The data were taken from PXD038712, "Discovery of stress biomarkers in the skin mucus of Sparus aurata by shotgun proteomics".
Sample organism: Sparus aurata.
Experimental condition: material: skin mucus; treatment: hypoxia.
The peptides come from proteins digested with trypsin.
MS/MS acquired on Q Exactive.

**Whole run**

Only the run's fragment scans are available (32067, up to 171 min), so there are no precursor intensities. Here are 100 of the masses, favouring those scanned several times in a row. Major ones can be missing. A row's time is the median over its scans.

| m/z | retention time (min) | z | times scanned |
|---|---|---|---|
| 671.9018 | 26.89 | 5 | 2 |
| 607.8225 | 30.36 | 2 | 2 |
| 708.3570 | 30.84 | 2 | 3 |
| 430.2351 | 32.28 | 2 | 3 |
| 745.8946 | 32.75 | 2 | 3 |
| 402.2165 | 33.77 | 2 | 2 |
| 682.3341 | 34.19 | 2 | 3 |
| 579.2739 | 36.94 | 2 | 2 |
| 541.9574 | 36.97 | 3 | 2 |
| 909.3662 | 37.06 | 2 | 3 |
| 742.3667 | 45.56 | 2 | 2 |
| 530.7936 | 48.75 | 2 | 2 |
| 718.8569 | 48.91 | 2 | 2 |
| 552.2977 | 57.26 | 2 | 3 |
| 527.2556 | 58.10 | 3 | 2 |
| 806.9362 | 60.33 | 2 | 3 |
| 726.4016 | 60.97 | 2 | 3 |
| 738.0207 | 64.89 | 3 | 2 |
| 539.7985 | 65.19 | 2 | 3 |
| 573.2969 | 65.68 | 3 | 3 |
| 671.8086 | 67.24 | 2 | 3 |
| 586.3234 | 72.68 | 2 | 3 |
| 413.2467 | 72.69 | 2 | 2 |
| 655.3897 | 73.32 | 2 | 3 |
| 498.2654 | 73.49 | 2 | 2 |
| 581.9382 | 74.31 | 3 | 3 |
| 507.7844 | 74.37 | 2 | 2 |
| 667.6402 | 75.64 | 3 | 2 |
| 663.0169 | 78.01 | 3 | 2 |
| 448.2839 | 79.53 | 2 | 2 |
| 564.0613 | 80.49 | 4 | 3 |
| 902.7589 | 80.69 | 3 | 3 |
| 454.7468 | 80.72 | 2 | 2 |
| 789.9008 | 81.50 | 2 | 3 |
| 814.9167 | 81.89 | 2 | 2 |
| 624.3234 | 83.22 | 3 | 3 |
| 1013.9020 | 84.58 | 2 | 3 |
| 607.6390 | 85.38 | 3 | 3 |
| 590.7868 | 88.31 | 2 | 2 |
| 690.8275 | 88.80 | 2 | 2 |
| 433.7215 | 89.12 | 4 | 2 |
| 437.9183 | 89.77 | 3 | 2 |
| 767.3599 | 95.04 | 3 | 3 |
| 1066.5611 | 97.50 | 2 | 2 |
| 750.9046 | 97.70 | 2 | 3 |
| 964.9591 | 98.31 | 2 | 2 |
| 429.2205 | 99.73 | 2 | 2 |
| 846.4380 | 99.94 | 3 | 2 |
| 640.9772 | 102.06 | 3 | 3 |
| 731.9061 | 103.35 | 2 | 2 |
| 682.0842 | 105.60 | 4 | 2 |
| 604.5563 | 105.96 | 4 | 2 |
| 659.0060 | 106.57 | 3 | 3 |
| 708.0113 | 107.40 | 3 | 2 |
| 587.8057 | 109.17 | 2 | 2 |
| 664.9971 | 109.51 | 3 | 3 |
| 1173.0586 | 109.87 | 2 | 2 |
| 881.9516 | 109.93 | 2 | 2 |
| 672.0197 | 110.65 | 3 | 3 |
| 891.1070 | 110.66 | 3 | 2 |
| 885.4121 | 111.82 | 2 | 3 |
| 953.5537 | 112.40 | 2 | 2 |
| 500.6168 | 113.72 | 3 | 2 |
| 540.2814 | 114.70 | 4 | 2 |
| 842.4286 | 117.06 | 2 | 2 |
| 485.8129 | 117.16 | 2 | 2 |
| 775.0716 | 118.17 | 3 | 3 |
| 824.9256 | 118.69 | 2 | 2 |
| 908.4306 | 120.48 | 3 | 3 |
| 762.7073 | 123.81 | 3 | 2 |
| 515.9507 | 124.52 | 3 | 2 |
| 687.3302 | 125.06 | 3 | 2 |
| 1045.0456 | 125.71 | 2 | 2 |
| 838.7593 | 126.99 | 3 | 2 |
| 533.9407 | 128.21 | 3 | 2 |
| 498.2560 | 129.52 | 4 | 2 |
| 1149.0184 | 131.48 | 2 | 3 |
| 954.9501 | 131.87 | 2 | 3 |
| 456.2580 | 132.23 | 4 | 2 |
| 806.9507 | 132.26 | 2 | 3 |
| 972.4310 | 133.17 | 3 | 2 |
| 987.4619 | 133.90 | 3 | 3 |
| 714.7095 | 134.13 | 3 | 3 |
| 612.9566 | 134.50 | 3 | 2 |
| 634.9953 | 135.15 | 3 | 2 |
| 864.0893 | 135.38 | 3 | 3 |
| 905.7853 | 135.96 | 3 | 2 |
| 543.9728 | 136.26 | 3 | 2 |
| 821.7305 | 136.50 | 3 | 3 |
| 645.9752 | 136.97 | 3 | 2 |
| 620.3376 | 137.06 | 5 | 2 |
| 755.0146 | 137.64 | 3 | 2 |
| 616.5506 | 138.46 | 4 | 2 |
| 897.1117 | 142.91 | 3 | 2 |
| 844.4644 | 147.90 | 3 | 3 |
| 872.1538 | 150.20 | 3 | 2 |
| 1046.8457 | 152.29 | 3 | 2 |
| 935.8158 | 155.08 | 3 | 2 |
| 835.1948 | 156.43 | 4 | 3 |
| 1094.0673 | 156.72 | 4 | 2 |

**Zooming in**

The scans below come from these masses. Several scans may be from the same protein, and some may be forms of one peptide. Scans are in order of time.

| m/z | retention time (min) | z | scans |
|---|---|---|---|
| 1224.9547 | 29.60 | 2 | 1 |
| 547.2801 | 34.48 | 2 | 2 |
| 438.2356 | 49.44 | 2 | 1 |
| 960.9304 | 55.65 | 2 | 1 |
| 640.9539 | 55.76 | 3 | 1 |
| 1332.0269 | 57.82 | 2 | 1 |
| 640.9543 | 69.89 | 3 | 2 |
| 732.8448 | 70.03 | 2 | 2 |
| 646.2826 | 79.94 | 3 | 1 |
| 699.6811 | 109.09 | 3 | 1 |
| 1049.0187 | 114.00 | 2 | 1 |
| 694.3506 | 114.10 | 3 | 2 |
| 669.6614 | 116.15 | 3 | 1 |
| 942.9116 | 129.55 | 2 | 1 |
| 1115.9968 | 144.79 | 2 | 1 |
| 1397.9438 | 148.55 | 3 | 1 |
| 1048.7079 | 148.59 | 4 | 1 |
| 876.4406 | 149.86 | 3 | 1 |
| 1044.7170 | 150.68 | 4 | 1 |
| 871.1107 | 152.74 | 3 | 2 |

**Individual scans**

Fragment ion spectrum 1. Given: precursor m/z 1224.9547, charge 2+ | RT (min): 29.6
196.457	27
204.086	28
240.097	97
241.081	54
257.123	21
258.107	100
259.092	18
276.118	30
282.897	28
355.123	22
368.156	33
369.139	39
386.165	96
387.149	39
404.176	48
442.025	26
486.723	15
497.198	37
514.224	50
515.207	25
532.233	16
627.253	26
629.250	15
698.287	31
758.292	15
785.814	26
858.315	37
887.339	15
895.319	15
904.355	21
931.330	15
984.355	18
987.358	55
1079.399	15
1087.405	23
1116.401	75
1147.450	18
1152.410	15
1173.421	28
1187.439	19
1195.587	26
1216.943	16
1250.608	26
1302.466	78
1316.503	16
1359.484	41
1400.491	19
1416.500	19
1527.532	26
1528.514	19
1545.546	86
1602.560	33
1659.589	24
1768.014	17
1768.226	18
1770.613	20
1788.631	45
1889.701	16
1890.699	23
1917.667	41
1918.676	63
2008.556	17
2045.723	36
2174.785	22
Potential peptides:
  WTSDHAC[+57.0215]EEGEGGEGGEEQQEQ (98%)
Source protein: 14-3-3 domain-containing protein (ywhaq, A0A671YNB7)
Annotation: 258.107 is y2-H2O+, 386.165 is y3-H2O+, 1545.546 is b14+, 1302.466 is b11+, 1116.401 is b9+, 1918.676 is b18+ iso1, 987.358 is b8+, 514.224 is y4-H2O+, 404.176 is y3+, 1788.631 is b17+, 1359.484 is b12+, 1917.667 is b18+, 387.149 is y3-NH3+, 858.315 is b7+, 2045.723 is b19+, 1602.560 is b15+, 698.287 is b6+, 276.118 is y2+, 1173.421 is b10+, 627.253 is b5+, 1527.532 is b14-H2O+, 515.207 is y4-NH3+, 1659.589 is b16+, 1087.405 is b20++, 904.355 is y8+, 257.123 is internal QQ, 1770.613 is b17-H2O+, 1416.500 is b13+, 259.092 is y2-NH3+, 1147.450 is y11+, 532.233 is y4+, 887.339 is y8-NH3+

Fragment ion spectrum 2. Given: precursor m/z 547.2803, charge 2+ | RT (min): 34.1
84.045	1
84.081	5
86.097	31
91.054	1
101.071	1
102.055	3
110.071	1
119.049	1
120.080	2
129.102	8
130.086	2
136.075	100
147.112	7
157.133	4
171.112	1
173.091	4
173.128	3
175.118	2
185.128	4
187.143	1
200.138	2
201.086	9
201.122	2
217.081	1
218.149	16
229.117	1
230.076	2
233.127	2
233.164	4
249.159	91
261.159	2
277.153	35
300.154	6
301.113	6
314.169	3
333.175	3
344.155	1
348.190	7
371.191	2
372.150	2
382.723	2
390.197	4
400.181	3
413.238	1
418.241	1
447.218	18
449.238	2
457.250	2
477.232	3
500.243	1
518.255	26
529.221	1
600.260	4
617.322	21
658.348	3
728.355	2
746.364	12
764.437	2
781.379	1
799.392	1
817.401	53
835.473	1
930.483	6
Potential peptides:
  YLAEVAGGDAK (99%)
Source protein: 14-3-3 domain-containing protein (ywhaq, A0A671YNB7)
Annotation: 136.075 is imm Y, 249.159 is a2+, 817.401 is y9+, 277.153 is b2+, 86.097 is imm L/I, 518.255 is y6+, 617.322 is y7+, 447.218 is y5+, 218.149 is y2+, 746.364 is y8+, 201.086 is internal AE, 129.102 is y1-H2O+, 348.190 is b3+, 147.112 is y1+, 300.154 is internal AEV, 301.113 is internal AGGD, 930.483 is y10+, 84.081 is imm K-NH3, 173.091 is internal AE-CO, 185.128 is internal LA, 390.197 is y4+, 157.133 is internal LA-CO, 314.169 is internal LAE, 477.232 is b4+, 333.175 is y3+, 102.055 is imm E, 728.355 is y8-H2O+, 371.191 is internal AEVA, 130.086 is y1-NH3+, 201.122 is y2-NH3+, 200.138 is y2-H2O+, 449.238 is a4+, 230.076 is internal GGD, 171.112 is internal VA, 229.117 is internal EV, 500.243 is y6-H2O+, 799.392 is y9-H2O+, 84.045 is imm E-H2O, 413.238 is internal LAEV

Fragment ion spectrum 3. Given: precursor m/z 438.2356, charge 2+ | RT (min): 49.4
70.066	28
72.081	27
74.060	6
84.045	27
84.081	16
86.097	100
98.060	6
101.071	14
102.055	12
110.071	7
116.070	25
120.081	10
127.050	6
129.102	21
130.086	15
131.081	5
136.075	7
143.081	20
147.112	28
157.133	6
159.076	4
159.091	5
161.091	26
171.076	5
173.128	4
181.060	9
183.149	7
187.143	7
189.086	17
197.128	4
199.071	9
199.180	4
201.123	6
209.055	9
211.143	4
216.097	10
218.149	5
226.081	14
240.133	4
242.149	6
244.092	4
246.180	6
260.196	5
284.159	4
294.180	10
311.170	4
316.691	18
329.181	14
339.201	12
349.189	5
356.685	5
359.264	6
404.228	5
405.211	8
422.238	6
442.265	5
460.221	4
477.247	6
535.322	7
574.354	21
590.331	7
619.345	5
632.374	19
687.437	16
Potential peptides:
  GDLIQMAK (95%)
Source protein: 14-3-3 domain-containing protein (ywhaq, A0A671YNB7)
Annotation: 86.097 is imm L/I, 147.112 is y1+, 84.045 is imm Q-NH3, 129.102 is y1-H2O+, 84.081 is imm K-NH3, 130.086 is y1-NH3+, 101.071 is imm Q, 590.331 is y5+, 201.123 is y2-NH3+, 477.247 is y4+, 349.189 is y3+, 218.149 is y2+, 460.221 is y4-NH3+

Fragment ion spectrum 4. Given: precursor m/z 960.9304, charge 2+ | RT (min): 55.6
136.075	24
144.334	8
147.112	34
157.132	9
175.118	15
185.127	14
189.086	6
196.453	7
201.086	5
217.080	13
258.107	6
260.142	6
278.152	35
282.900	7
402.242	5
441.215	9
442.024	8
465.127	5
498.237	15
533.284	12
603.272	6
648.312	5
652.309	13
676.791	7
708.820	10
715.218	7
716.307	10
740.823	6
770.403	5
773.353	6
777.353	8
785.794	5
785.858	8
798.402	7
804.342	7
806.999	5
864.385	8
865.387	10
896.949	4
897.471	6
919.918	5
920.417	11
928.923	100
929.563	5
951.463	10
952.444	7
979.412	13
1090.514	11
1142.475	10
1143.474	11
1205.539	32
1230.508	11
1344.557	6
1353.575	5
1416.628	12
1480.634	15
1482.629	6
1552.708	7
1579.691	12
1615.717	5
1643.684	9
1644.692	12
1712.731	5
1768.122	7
Potential peptides:
  LAEQAERYEDM[+15.9949]AGYMK (99%)
Source protein: 14-3-3 domain-containing protein (ywhaq, A0A671YNB7)
Annotation: 928.923 is parent-CH4SO++, 278.152 is y2+, 147.112 is y1+, 1205.539 is b10+, 136.075 is imm Y, 498.237 is y4+, 1480.634 is b13+, 185.127 is b2+, 652.309 is y6-CH4SO+, 1416.628 is b13-CH4SO+, 1579.691 is b14-CH4SO+, 1644.692 is b14+ iso1, 1090.514 is b9+, 716.307 is y6+, 157.132 is a2+, 1643.684 is b14+, 441.215 is y3+, 798.402 is b7+, 676.791 is b11++, 804.342 is y13++, 260.142 is y2-H2O+, 740.823 is b13++, 603.272 is b10++
Further peaks fit a co-eluting peptide: SEEDDNSYDSEDMNIR/2 at m/z 959.87, with 175.118 is y1+, 217.080 is b2+, 402.242 is y3+, 533.284 is y4+, 648.312 is y5+, 777.353 is y6+, 864.385 is y7+, 979.412 is y8+, 1142.475 is y9+

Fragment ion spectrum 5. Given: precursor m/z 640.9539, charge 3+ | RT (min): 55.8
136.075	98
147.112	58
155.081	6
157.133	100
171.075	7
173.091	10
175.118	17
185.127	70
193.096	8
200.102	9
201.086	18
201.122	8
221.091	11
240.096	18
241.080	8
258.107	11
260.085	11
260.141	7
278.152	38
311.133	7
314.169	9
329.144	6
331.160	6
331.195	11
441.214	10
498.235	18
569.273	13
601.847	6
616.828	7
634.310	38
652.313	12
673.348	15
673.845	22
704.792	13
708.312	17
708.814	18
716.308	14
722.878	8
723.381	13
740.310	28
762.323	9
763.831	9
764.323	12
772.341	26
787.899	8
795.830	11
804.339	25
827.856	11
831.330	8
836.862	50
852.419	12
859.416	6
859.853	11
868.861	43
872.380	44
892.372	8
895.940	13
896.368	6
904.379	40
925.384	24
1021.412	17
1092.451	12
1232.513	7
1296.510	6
The same neutral mass as scan 4, in a different charge state and at about the same time. The peaks in common include scan 4's b2+, y1+, y2+, y3+, y4+, y6+ and y13++.
Potential peptides:
  LAEQAERYEDM[+15.9949]AGYMK (99%)
Source protein: 14-3-3 domain-containing protein (ywhaq, A0A671YNB7)
Annotation: 157.133 is a2+, 136.075 is imm Y, 185.127 is b2+, 147.112 is y1+, 836.862 is y14-CH4SO++, 872.380 is y15-CH4SO++, 868.861 is y14++, 904.379 is y15++, 278.152 is y2+, 740.310 is y12++, 772.341 is y13-CH4SO++, 804.339 is y13++, 498.235 is y4+, 240.096 is internal EQ-H2O, 201.086 is internal AE, 708.814 is y12-CH4SO++ iso1, 708.312 is y12-CH4SO++, 716.308 is y6+, 704.792 is y11++, 569.273 is y5+, 795.830 is y13-NH3++, 221.091 is internal GY, 859.853 is y14-H2O++, 258.107 is internal EQ, 173.091 is internal AE-CO, 441.214 is y3+, 314.169 is b3+, 200.102 is internal QA, 831.330 is y7+, 193.096 is internal GY-CO, 311.133 is internal AEQ-H2O, 260.141 is y2-H2O+, 329.144 is internal AEQ

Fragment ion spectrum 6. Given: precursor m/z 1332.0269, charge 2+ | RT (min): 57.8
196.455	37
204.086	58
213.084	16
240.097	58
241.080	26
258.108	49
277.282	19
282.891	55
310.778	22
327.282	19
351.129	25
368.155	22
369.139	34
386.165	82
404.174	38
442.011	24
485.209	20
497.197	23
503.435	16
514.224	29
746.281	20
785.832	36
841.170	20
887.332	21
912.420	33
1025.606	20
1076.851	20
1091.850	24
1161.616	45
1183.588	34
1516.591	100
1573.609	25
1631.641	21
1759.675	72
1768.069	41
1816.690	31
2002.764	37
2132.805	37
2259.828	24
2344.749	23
Against scan 1, the neutral mass is about 214.14 Da heavier. Recurring here: scan 1's y3+. Moved by the same mass: scan 1's b6+ to 912.420 (b8+ here), b11+ to 1516.591 (b13+ here), b12+ to 1573.609 (b14+ here), b14+ to 1759.675 (b16+ here), b15+ to 1816.690 (b17+ here).
Potential peptides:
  TLWTSDHAC[+57.0215]EEGEGGEGGEEQQEQ (90%)
Source protein: 14-3-3 domain-containing protein (ywhaq, A0A671YNB7)
Annotation: 1516.591 is b13+, 386.165 is y3-H2O+, 1759.675 is b16+, 258.108 is y2-H2O+, 404.174 is y3+, 2002.764 is b19+, 912.420 is b8+, 1816.690 is b17+, 514.224 is y4-H2O+, 1573.609 is b14+, 887.332 is y8-NH3+

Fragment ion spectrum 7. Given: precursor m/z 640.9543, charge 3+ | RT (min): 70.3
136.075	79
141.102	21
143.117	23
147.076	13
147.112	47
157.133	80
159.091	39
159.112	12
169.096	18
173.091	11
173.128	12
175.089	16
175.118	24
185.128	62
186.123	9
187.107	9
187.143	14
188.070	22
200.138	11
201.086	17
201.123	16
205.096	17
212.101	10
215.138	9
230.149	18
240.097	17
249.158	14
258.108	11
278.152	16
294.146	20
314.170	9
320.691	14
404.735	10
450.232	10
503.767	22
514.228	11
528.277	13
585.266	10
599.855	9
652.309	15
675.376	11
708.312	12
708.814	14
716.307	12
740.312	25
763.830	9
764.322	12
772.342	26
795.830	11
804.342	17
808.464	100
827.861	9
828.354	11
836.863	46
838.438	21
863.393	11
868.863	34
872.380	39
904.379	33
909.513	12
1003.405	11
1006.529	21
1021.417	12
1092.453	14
The same precursor as scan 5, but 15 min later. A modification may sit on another residue here, which would move the fragments between the two sites. Shared peaks include that scan's b2+, b3+, y1+, y6+, y12++, y13++, y14++ and y15++.
Potential peptides:
  LAEQAERYEDMAGYM[+15.9949]K (99%)
Source protein: 14-3-3 domain-containing protein (ywhaq, A0A671YNB7)
Annotation: 157.133 is a2+, 136.075 is imm Y, 185.128 is b2+, 147.112 is y1+, 836.863 is y14-CH4SO++, 872.380 is y15-CH4SO++, 868.863 is y14++, 904.379 is y15++, 772.342 is y13-CH4SO++, 740.312 is y12++, 294.146 is y2+, 230.149 is y2-CH4SO+, 804.342 is y13++, 652.309 is y6-CH4SO+, 708.814 is y12-CH4SO++ iso1, 716.307 is y6+, 708.312 is y12-CH4SO++, 514.228 is y4+, 795.830 is y13-NH3++, 585.266 is y5+, 450.232 is y4-CH4SO+, 314.170 is b3+

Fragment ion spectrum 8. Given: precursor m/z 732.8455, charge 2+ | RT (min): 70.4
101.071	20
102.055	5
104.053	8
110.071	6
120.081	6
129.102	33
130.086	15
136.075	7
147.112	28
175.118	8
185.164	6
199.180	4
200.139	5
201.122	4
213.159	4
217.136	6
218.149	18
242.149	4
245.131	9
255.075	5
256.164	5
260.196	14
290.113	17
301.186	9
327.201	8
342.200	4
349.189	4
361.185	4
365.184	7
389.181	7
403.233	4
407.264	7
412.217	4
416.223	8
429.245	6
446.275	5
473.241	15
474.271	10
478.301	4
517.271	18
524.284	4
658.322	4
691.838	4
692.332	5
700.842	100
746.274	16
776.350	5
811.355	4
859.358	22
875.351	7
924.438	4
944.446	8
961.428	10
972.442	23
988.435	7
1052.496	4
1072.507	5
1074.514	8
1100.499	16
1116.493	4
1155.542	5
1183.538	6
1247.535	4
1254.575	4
Potential peptides:
  [+42.0106]-MEDRGDLIQM[+15.9949]AK (99%)
Source protein: 14-3-3 domain-containing protein (ywhaq, A0A671YNB7)
Annotation: 700.842 is parent-CH4SO++, 129.102 is y1-H2O+, 147.112 is y1+, 972.442 is b8+, 859.358 is b7+, 101.071 is imm Q, 218.149 is y2+, 746.274 is b6+, 1100.499 is b9+, 130.086 is y1-NH3+, 301.186 is y3-CH4SO+, 944.446 is a8+, 104.053 is imm M, 389.181 is internal IQM[+15.9949], 365.184 is y3+, 1183.538 is b10-CH4SO+, 429.245 is y4-CH4SO+, 200.139 is y2-H2O+, 1072.507 is a9+, 102.055 is imm E, 1247.535 is b10+, 201.122 is y2-NH3+, 524.284 is y9++, 342.200 is internal DLI, 1254.575 is b11-CH4SO+

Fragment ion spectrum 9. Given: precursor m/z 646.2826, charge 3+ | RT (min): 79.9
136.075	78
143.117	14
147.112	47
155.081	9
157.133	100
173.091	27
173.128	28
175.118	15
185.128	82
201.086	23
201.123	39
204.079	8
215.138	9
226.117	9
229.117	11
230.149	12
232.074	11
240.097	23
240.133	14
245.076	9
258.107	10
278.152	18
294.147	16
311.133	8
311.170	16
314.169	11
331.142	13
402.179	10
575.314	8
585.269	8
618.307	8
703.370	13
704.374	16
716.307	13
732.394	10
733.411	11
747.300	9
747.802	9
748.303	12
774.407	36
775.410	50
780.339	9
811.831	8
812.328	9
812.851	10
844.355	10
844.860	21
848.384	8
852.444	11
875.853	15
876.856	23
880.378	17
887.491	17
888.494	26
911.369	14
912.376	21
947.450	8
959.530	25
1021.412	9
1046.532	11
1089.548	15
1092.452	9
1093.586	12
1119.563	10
Against scan 4, this peptide measures about 15.98 Da heavier. Recurring here: scan 4's b2+ and y1+. Shifted by that mass, divided by the ion's charge: that scan's y13++ to 812.328.
Potential peptides:
  LAEQAERYEDM[+15.9949]AGYM[+15.9949]K (90%)
Source protein: 14-3-3 domain-containing protein (ywhaq, A0A671YNB7)
Annotation: 157.133 is a2+, 185.128 is b2+, 136.075 is imm Y, 147.112 is y1+, 876.856 is y14++, 912.376 is y15++, 844.860 is y14-CH4SO++, 880.378 is y15-CH4SO++, 294.147 is y2+, 716.307 is y12-CH4SO++, 748.303 is y12++, 230.149 is y2-CH4SO+, 314.169 is b3+, 812.328 is y13++, 780.339 is y13-CH4SO++, 585.269 is y5+
Further peaks fit a co-eluting peptide: GLC[+57.0215]AIAQAESLR/2 at m/z 644.84, with 175.118 is y1+, 331.142 is b3+, 402.179 is b4+, 575.314 is y5+, 703.370 is y6+, 774.407 is y7+, 887.491 is y8+

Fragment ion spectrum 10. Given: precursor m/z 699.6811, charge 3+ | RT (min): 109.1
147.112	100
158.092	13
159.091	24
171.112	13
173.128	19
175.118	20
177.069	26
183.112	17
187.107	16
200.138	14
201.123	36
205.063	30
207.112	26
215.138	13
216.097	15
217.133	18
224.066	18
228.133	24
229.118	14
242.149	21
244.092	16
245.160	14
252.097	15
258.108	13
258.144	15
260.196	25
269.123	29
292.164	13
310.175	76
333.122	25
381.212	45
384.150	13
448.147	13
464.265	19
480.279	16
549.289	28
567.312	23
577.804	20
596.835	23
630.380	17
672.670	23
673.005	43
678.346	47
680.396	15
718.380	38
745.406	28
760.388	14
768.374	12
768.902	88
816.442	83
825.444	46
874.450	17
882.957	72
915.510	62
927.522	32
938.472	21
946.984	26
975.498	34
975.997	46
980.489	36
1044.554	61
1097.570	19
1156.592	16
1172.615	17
Potential peptides:
  M[+15.9949]GQDLTNEERNLLSVAYK (99%)
Source protein: 14-3-3 domain-containing protein (ywhaq, A0A671YNB7)
Annotation: 147.112 is y1+, 768.902 is y13++, 816.442 is y14-H2O++, 310.175 is y2+, 882.957 is y15++, 678.346 is parent-CH4SO+++, 975.997 is y17++ iso1, 825.444 is y14++, 381.212 is y3+, 718.380 is y12++, 201.123 is internal LS, 975.498 is y17++, 205.063 is b2+, 269.123 is b3-CH4SO+, 177.069 is a2+, 946.984 is y16++, 333.122 is b3+, 228.133 is internal NL, 567.312 is y5+, 596.835 is y10++, 938.472 is y16-NH3++, 173.128 is internal LS-CO, 183.112 is internal LS-H2O, 874.450 is y15-NH3++, 480.279 is y4+, 244.092 is internal QD, 187.107 is internal SV, 258.144 is internal SVA, 680.396 is y6+, 216.097 is internal TN, 229.118 is internal DL, 760.388 is y13-NH3++, 200.138 is internal NL-CO, 171.112 is internal VA, 448.147 is b4+, 384.150 is b4-CH4SO+, 215.138 is internal LT, 292.164 is y2-H2O+

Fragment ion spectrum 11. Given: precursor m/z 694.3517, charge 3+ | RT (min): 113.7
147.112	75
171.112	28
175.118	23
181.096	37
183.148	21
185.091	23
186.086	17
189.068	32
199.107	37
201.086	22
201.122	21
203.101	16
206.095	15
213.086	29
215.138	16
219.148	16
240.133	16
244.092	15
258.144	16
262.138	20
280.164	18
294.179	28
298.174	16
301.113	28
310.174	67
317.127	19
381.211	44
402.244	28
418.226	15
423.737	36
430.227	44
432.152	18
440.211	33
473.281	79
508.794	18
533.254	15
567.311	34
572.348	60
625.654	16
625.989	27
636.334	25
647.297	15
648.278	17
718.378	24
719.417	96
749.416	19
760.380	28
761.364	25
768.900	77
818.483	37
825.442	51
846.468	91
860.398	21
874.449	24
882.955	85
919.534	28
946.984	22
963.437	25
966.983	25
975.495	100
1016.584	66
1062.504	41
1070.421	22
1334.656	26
Relative to scan 10, this peptide measures about 15.99 Da lighter. Recurring here: scan 10's y3+, y5+, y12++, y13++, y14++, y15++, y16++ and y17++. Moved by the same mass: that scan's b3+ to 317.127, b4+ to 432.152.
Potential peptides:
  MGQDLTNEERNLLSVAYK (99%)
Source protein: 14-3-3 domain-containing protein (ywhaq, A0A671YNB7)
Annotation: 975.495 is y17++, 882.955 is y15++, 768.900 is y13++, 147.112 is y1+, 310.174 is y2+, 825.442 is y14++, 381.211 is y3+, 567.311 is y5+, 189.068 is b2+, 760.380 is y13-NH3++, 301.113 is internal GQD, 966.983 is y17-NH3++, 874.449 is y15-NH3++, 718.378 is y12++, 946.984 is y16++, 317.127 is b3+, 432.152 is b4+, 258.144 is internal SVA, 240.133 is internal SVA-H2O
Further peaks fit a co-eluting peptide: IKAEYEGDGVPTVFVAVAGR/3 at m/z 693.37, with 175.118 is y1+, 402.244 is y4+, 473.281 is y5+, 572.348 is y6+, 719.417 is y7+, 818.483 is y8+, 919.534 is y9+, 963.437 is b9+, 1016.584 is y10+, 1062.504 is b10+

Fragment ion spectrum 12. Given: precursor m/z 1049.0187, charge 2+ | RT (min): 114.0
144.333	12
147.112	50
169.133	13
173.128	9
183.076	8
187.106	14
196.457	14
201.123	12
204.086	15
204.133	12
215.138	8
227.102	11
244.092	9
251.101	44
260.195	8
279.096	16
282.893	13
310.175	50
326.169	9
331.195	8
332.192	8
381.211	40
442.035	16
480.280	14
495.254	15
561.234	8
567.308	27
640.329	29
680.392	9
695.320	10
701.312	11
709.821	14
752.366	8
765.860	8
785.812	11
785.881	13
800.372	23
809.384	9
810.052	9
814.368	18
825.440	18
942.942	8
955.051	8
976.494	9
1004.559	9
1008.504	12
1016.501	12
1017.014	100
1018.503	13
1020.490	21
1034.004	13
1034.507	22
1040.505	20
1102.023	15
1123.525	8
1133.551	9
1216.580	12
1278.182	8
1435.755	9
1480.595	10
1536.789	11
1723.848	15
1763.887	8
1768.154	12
Same neutral mass as scan 10, at another charge, but 5 min later. Recurring here: that scan's y1+, y2+, y3+, y4+, y5+, y6+ and y14++.
Potential peptides:
  M[+15.9949]GQDLTNEERNLLSVAYK (99%)
Source protein: 14-3-3 domain-containing protein (ywhaq, A0A671YNB7)
Annotation: 1017.014 is parent-CH4SO++, 310.175 is y2+, 147.112 is y1+, 381.211 is y3+, 567.308 is y5+, 800.372 is b14-H2O++, 1040.505 is parent-NH3++, 825.440 is y14++, 1723.848 is b16-CH4SO+, 480.280 is y4+, 1536.789 is y13+, 809.384 is b14++, 1435.755 is y12+, 680.392 is y6+, 561.234 is b5+, 765.860 is b13++

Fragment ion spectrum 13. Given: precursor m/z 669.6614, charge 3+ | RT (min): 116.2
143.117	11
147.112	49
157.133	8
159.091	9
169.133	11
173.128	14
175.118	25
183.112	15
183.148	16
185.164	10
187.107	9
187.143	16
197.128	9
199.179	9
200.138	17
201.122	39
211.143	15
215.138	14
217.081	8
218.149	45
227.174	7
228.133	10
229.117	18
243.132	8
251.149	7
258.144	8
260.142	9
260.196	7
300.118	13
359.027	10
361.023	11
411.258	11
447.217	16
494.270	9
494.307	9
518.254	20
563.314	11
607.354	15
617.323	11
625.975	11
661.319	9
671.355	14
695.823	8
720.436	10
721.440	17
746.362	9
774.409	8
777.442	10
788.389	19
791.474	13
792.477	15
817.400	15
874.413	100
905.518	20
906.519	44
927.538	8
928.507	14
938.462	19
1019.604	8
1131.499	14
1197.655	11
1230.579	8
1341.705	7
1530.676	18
Relative to scan 2, this peptide measures about 913.42 Da heavier. The peaks in common include that scan's y1+, y2+, y5+, y6+, y7+, y8+ and y9+.
Potential peptides:
  MKGDYYRYLAEVAGGDAK (99%)
Source protein: 14-3-3 domain-containing protein (ywhaq, A0A671YNB7)
Annotation: 874.413 is y16++, 147.112 is y1+, 218.149 is y2+, 201.122 is y2-NH3+, 518.254 is y6+, 788.389 is y14++, 938.462 is y17++, 200.138 is y2-H2O+, 447.217 is y5+, 817.400 is y9+, 625.975 is y17+++, 617.323 is y7+, 228.133 is internal VAG, 746.362 is y8+, 260.142 is b2+, 695.823 is b11++

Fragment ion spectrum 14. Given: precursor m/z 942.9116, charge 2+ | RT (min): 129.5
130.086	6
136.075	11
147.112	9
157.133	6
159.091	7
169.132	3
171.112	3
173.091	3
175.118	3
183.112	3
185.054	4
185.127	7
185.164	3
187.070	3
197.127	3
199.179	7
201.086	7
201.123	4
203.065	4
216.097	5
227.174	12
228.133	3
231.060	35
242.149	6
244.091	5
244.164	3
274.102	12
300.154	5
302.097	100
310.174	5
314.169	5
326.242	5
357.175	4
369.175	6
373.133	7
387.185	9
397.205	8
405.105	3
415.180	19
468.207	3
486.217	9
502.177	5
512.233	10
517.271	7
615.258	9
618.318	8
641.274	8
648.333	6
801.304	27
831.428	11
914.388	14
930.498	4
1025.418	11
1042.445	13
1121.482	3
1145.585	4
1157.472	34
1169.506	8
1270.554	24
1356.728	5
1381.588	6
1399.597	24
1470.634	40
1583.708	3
Potential peptides:
  DDAIAELDQLC[+57.0215]EDSYK (99%)
Source protein: 14-3-3 domain-containing protein (ywhaq, A0A671YNB7)
Annotation: 302.097 is b3+, 1470.634 is y12+, 231.060 is b2+, 1157.472 is y9+, 801.304 is y6+, 1399.597 is y11+, 1270.554 is y10+, 415.180 is b4+, 914.388 is y7+, 1042.445 is y8+, 274.102 is a3+, 136.075 is imm Y, 1025.418 is y8-NH3+, 512.233 is y4+, 147.112 is y1+, 615.258 is b6+, 387.185 is a4+, 486.217 is b5+, 397.205 is y3+, 641.274 is y5+, 185.127 is internal AI, 201.086 is internal AE, 130.086 is y1-NH3+, 157.133 is internal AI-CO, 242.149 is internal QL, 1381.588 is y11-H2O+, 244.091 is internal DQ, 216.097 is internal DQ-CO, 314.169 is internal IAE, 310.174 is y2+, 300.154 is internal DAI, 357.175 is internal LDQ, 203.065 is a2+, 405.105 is internal C[+57.0215]ED, 468.207 is b5-H2O+, 1583.708 is y13+, 173.091 is internal AE-CO, 187.070 is internal DA

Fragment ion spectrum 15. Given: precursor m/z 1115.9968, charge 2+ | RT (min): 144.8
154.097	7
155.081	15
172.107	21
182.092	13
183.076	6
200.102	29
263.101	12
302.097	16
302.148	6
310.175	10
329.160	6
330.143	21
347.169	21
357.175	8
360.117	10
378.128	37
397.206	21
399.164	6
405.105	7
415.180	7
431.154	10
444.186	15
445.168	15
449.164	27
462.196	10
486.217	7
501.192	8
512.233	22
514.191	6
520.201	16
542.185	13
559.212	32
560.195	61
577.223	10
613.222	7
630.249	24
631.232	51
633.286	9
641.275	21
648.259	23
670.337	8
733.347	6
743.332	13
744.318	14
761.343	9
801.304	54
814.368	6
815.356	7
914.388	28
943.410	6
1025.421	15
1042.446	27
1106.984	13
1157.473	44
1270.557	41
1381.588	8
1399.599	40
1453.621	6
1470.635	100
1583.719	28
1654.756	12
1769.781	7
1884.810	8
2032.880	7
Relative to scan 14, this peptide measures about 346.17 Da heavier. The peaks in common include that scan's y6+, y7+, y8+, y9+, y10+, y11+, y12+ and y13+. Moved by the same mass: scan 14's b2+ to 577.223 (b5+ here), b3+ to 648.259 (b6+ here), b4+ to 761.343 (b7+ here).
Potential peptides:
  QAFDDAIAELDQLC[+57.0215]EDSYK (99%)
Source protein: 14-3-3 domain-containing protein (ywhaq, A0A671YNB7)
Annotation: 1470.635 is y12+, 560.195 is b5-NH3+, 801.304 is y6+, 631.232 is b6-NH3+, 1157.473 is y9+, 1270.557 is y10+, 1399.599 is y11+, 378.128 is internal FDD, 559.212 is b5-H2O+, 200.102 is b2+, 914.388 is y7+, 1583.719 is y13+, 449.164 is internal AFDD, 1042.446 is y8+, 630.249 is b6-H2O+, 648.259 is b6+, 512.233 is y4+, 347.169 is b3+, 397.206 is y3+, 641.275 is y5+, 330.143 is b3-NH3+, 172.107 is a2+, 302.097 is internal DDA, 1025.421 is y8-NH3+, 444.186 is b4-H2O+, 445.168 is b4-NH3+, 744.318 is b7-NH3+, 182.092 is b2-H2O+, 1106.984 is parent-H2O++, 743.332 is b7-H2O+, 1654.756 is y14+, 263.101 is internal FD, 462.196 is b4+, 577.223 is b5+, 310.175 is y2+, 761.343 is b7+, 357.175 is internal LDQ, 1381.588 is y11-H2O+, 1884.810 is y16+, 405.105 is internal C[+57.0215]ED, 815.356 is b8-NH3+, 1769.781 is y15+, 486.217 is internal ELDQ, 415.180 is internal DDAI, 814.368 is b8-H2O+, 329.160 is b3-H2O+, 943.410 is b9-H2O+, 1453.621 is y12-NH3+, 733.347 is a7+, 183.076 is b2-NH3+

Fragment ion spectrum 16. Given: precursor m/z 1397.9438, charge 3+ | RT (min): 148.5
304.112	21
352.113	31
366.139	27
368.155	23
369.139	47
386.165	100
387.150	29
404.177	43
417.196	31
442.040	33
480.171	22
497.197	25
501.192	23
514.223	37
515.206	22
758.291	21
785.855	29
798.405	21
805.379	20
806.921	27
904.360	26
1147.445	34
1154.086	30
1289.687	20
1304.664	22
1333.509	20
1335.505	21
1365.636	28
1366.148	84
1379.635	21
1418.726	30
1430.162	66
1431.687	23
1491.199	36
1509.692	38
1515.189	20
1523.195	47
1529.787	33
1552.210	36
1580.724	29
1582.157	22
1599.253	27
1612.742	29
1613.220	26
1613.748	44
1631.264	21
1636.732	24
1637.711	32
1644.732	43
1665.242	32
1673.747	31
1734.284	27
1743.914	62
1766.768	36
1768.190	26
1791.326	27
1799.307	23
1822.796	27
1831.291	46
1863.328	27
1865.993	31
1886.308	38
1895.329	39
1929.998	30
Against scan 1, the neutral mass is about 1742.91 Da heavier. Recurring here: scan 1's y3+, y8+ and y11+.
Potential peptides:
  DSTLIM[+15.9949]QLLRDNLTLWTSDHAC[+57.0215]EEGEGGEGGEEQQEQ (90%)
Source protein: 14-3-3 domain-containing protein (ywhaq, A0A671YNB7)
Annotation: 386.165 is y3-H2O+, 1366.148 is b23++ iso1, 1430.162 is b24++, 1743.914 is b15+, 1523.195 is b26++, 404.177 is y3+, 1644.732 is b29++, 1886.308 is b34-NH3++, 514.223 is y4-H2O+, 1147.445 is y11+, 1529.787 is b13+, 417.196 is b4+, 1865.993 is b16-CH4SO+, 1929.998 is b16+, 387.150 is y3-NH3+, 1365.636 is b23++, 806.921 is b14-H2O++, 904.360 is y8+, 515.206 is y4-NH3+, 304.112 is b3+, 1333.509 is y13+, 805.379 is b7+

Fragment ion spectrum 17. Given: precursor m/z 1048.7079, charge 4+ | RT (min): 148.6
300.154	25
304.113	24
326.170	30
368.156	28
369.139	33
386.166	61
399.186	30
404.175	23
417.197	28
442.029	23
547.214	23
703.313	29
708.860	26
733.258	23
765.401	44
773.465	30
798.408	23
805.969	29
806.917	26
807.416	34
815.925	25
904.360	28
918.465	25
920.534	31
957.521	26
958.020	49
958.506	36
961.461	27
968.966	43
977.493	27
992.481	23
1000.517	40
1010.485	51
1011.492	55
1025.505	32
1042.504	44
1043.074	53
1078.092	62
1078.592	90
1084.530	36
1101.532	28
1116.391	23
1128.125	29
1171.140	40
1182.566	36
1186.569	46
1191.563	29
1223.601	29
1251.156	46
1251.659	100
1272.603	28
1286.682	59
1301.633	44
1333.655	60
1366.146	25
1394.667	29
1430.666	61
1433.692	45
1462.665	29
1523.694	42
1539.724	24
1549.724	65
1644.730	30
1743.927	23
The same neutral mass as scan 16, at another charge and at about the same time. The peaks in common include that scan's b3+, b4+, b15+, b29++, y3+ and y8+.
Potential peptides:
  DSTLIM[+15.9949]QLLRDNLTLWTSDHAC[+57.0215]EEGEGGEGGEEQQEQ (90%)
Source protein: 14-3-3 domain-containing protein (ywhaq, A0A671YNB7)
Annotation: 386.166 is y3-H2O+, 765.401 is b13++, 807.416 is b14-NH3++, 1644.730 is b29++, 399.186 is b4-H2O+, 904.360 is y8+, 417.197 is b4+, 708.860 is b12++, 806.917 is b14-H2O++, 815.925 is b14++, 918.465 is b8+, 304.113 is b3+, 404.175 is y3+, 1743.927 is b15+

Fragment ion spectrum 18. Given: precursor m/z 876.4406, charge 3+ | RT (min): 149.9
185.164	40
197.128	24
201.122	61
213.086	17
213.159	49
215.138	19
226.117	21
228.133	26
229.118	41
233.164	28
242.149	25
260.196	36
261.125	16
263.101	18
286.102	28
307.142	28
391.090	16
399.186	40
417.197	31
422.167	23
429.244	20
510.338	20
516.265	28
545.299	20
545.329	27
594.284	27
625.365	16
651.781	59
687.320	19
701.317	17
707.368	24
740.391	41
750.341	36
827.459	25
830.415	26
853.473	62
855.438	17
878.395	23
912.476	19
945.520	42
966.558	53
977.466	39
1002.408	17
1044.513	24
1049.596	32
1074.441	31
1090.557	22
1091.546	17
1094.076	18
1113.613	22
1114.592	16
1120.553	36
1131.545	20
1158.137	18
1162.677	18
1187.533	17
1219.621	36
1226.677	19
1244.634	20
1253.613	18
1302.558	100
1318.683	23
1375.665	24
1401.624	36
Potential peptides:
  VEGELRDIC[+57.0215]DDVLM[+15.9949]LLDDHLIK (99%)
Source protein: 14-3-3 domain-containing protein (ywhaq, A0A671YNB7)
Annotation: 1302.558 is b11+, 853.473 is y7+, 201.122 is a2+, 651.781 is b11++, 966.558 is y8+, 229.118 is b2+, 740.391 is y6+, 260.196 is y2+, 1401.624 is b12+, 1049.596 is y9-CH4SO+, 510.338 is y4+, 912.476 is b8+, 1226.677 is y10+, 1162.677 is y10-CH4SO+, 1187.533 is b10+, 701.317 is b12++, 625.365 is y5+, 391.090 is internal C[+57.0215]DD

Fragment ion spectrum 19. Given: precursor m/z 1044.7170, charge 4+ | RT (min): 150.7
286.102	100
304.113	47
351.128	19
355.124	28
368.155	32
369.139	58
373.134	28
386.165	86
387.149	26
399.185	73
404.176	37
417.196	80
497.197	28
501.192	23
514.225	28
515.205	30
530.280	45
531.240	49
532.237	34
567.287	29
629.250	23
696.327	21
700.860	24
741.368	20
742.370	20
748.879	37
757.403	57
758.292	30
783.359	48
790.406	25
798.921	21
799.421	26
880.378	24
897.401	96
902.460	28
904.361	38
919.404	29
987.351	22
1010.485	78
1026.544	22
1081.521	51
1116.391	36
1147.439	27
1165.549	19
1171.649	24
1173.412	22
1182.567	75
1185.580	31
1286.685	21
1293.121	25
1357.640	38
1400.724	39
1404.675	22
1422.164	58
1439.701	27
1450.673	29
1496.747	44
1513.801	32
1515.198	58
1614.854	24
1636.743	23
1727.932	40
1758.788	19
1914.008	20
Against scan 17, the neutral mass is about 15.96 Da lighter. The peaks in common include scan 17's b3+, b4+, y3+ and y8+. Shifted by that mass, divided by the ion's charge: that scan's b13++ to 757.403, b15+ to 1727.932, b29++ to 1636.743.
Potential peptides:
  DSTLIMQLLRDNLTLWTSDHAC[+57.0215]EEGEGGEGGEEQQEQ (99%)
Source protein: 14-3-3 domain-containing protein (ywhaq, A0A671YNB7)
Annotation: 286.102 is b3-H2O+, 386.165 is y3-H2O+, 417.196 is b4+, 399.185 is b4-H2O+, 1422.164 is b24++, 1515.198 is b26++, 757.403 is b13++, 304.113 is b3+, 530.280 is b5+, 1727.932 is b15+, 1400.724 is b12+, 1357.640 is b23++, 904.361 is y8+, 404.176 is y3+, 532.237 is y4+, 1513.801 is b13+, 515.205 is y4-NH3+, 1450.673 is b25++, 373.134 is internal EGEG, 514.225 is y4-H2O+, 902.460 is b8+, 1147.439 is y11+, 799.421 is b14-NH3++, 387.149 is y3-NH3+, 1293.121 is b22++, 1171.649 is b10+, 700.860 is b12++, 1614.854 is b14+, 1636.743 is b29++, 798.921 is b14-H2O++, 1286.685 is b11+, 1914.008 is b16+
Further peaks fit a co-eluting peptide: AALPSHVVTMLDNFPTNLHPMSQFSAAITALNSESSFAR/4 at m/z 1044.02, with 567.287 is y5+, 696.327 is y6+, 783.359 is y7+, 897.401 is y8+, 1010.485 is y9+, 1081.521 is y10+, 1182.567 is y11+, 1496.747 is b14+

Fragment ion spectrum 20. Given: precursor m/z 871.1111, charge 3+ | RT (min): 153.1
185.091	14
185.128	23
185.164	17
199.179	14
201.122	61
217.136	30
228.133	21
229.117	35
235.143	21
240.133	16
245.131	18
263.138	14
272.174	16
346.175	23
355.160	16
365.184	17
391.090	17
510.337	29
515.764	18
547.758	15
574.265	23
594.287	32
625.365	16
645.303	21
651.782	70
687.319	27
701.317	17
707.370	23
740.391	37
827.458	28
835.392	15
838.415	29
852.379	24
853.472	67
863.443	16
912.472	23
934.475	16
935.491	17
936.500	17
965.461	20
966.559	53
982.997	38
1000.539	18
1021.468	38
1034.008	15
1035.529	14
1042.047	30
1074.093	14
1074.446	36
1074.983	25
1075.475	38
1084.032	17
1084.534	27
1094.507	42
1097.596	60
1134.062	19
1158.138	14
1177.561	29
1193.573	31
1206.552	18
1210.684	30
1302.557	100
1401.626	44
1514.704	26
Against scan 18, the neutral mass is about 15.99 Da lighter. The peaks in common include that scan's b11++, b12+, b12++, y4+, y5+, y6+, y7+ and y8+. Moved by the same mass: that scan's y10+ to 1210.684.
Potential peptides:
  VEGELRDIC[+57.0215]DDVLMLLDDHLIK (90%)
Source protein: 14-3-3 domain-containing protein (ywhaq, A0A671YNB7)
Annotation: 1302.557 is b11+, 651.782 is b11++, 853.472 is y7+, 201.122 is a2+, 1097.596 is y9+, 966.559 is y8+, 1401.626 is b12+, 740.391 is y6+, 229.117 is b2+, 1210.684 is y10+, 510.337 is y4+, 1514.704 is b13+, 912.472 is b8+, 701.317 is b12++, 391.090 is internal C[+57.0215]DD, 625.365 is y5+, 1034.008 is y17-NH3++

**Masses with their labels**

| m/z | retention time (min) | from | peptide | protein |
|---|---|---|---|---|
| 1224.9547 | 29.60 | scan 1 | WTSDHAC[+57.0215]EEGEGGEGGEEQQEQ | ywhaq |
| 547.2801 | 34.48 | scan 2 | YLAEVAGGDAK | ywhaq |
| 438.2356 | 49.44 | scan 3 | GDLIQMAK | ywhaq |
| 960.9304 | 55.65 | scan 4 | LAEQAERYEDM[+15.9949]AGYMK | ywhaq |
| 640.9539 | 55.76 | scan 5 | LAEQAERYEDM[+15.9949]AGYMK | ywhaq |
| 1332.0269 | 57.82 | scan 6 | TLWTSDHAC[+57.0215]EEGEGGEGGEEQQEQ | ywhaq |
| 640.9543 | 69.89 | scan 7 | LAEQAERYEDMAGYM[+15.9949]K | ywhaq |
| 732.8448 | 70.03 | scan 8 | [+42.0106]-MEDRGDLIQM[+15.9949]AK | ywhaq |
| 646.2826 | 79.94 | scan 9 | LAEQAERYEDM[+15.9949]AGYM[+15.9949]K | ywhaq |
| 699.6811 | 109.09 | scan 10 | M[+15.9949]GQDLTNEERNLLSVAYK | ywhaq |
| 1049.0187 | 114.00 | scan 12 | M[+15.9949]GQDLTNEERNLLSVAYK | ywhaq |
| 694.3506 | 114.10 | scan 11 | MGQDLTNEERNLLSVAYK | ywhaq |
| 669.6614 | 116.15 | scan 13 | MKGDYYRYLAEVAGGDAK | ywhaq |
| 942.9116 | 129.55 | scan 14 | DDAIAELDQLC[+57.0215]EDSYK | ywhaq |
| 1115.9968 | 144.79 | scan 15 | QAFDDAIAELDQLC[+57.0215]EDSYK | ywhaq |
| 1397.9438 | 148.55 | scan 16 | DSTLIM[+15.9949]QLLRDNLTLWTSDHAC[+57.0215]EEGEGGEGGEEQQEQ | ywhaq |
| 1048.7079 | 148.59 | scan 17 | DSTLIM[+15.9949]QLLRDNLTLWTSDHAC[+57.0215]EEGEGGEGGEEQQEQ | ywhaq |
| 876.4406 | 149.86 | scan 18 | VEGELRDIC[+57.0215]DDVLM[+15.9949]LLDDHLIK | ywhaq |
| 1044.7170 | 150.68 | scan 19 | DSTLIMQLLRDNLTLWTSDHAC[+57.0215]EEGEGGEGGEEQQEQ | ywhaq |
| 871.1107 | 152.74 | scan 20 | VEGELRDIC[+57.0215]DDVLMLLDDHLIK | ywhaq |

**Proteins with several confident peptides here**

- Scans 1, 2, 3, 4, 5, 6, 7, 8, 9, 10, 11, 12, 13, 14, 15, 16, 17, 18, 19 and 20: 12 peptides of 14-3-3 domain-containing protein (ywhaq, A0A671YNB7). These scans cover residues 1-28, 33-50, 99-120, 139-156 and 212-267 of its 267 residues.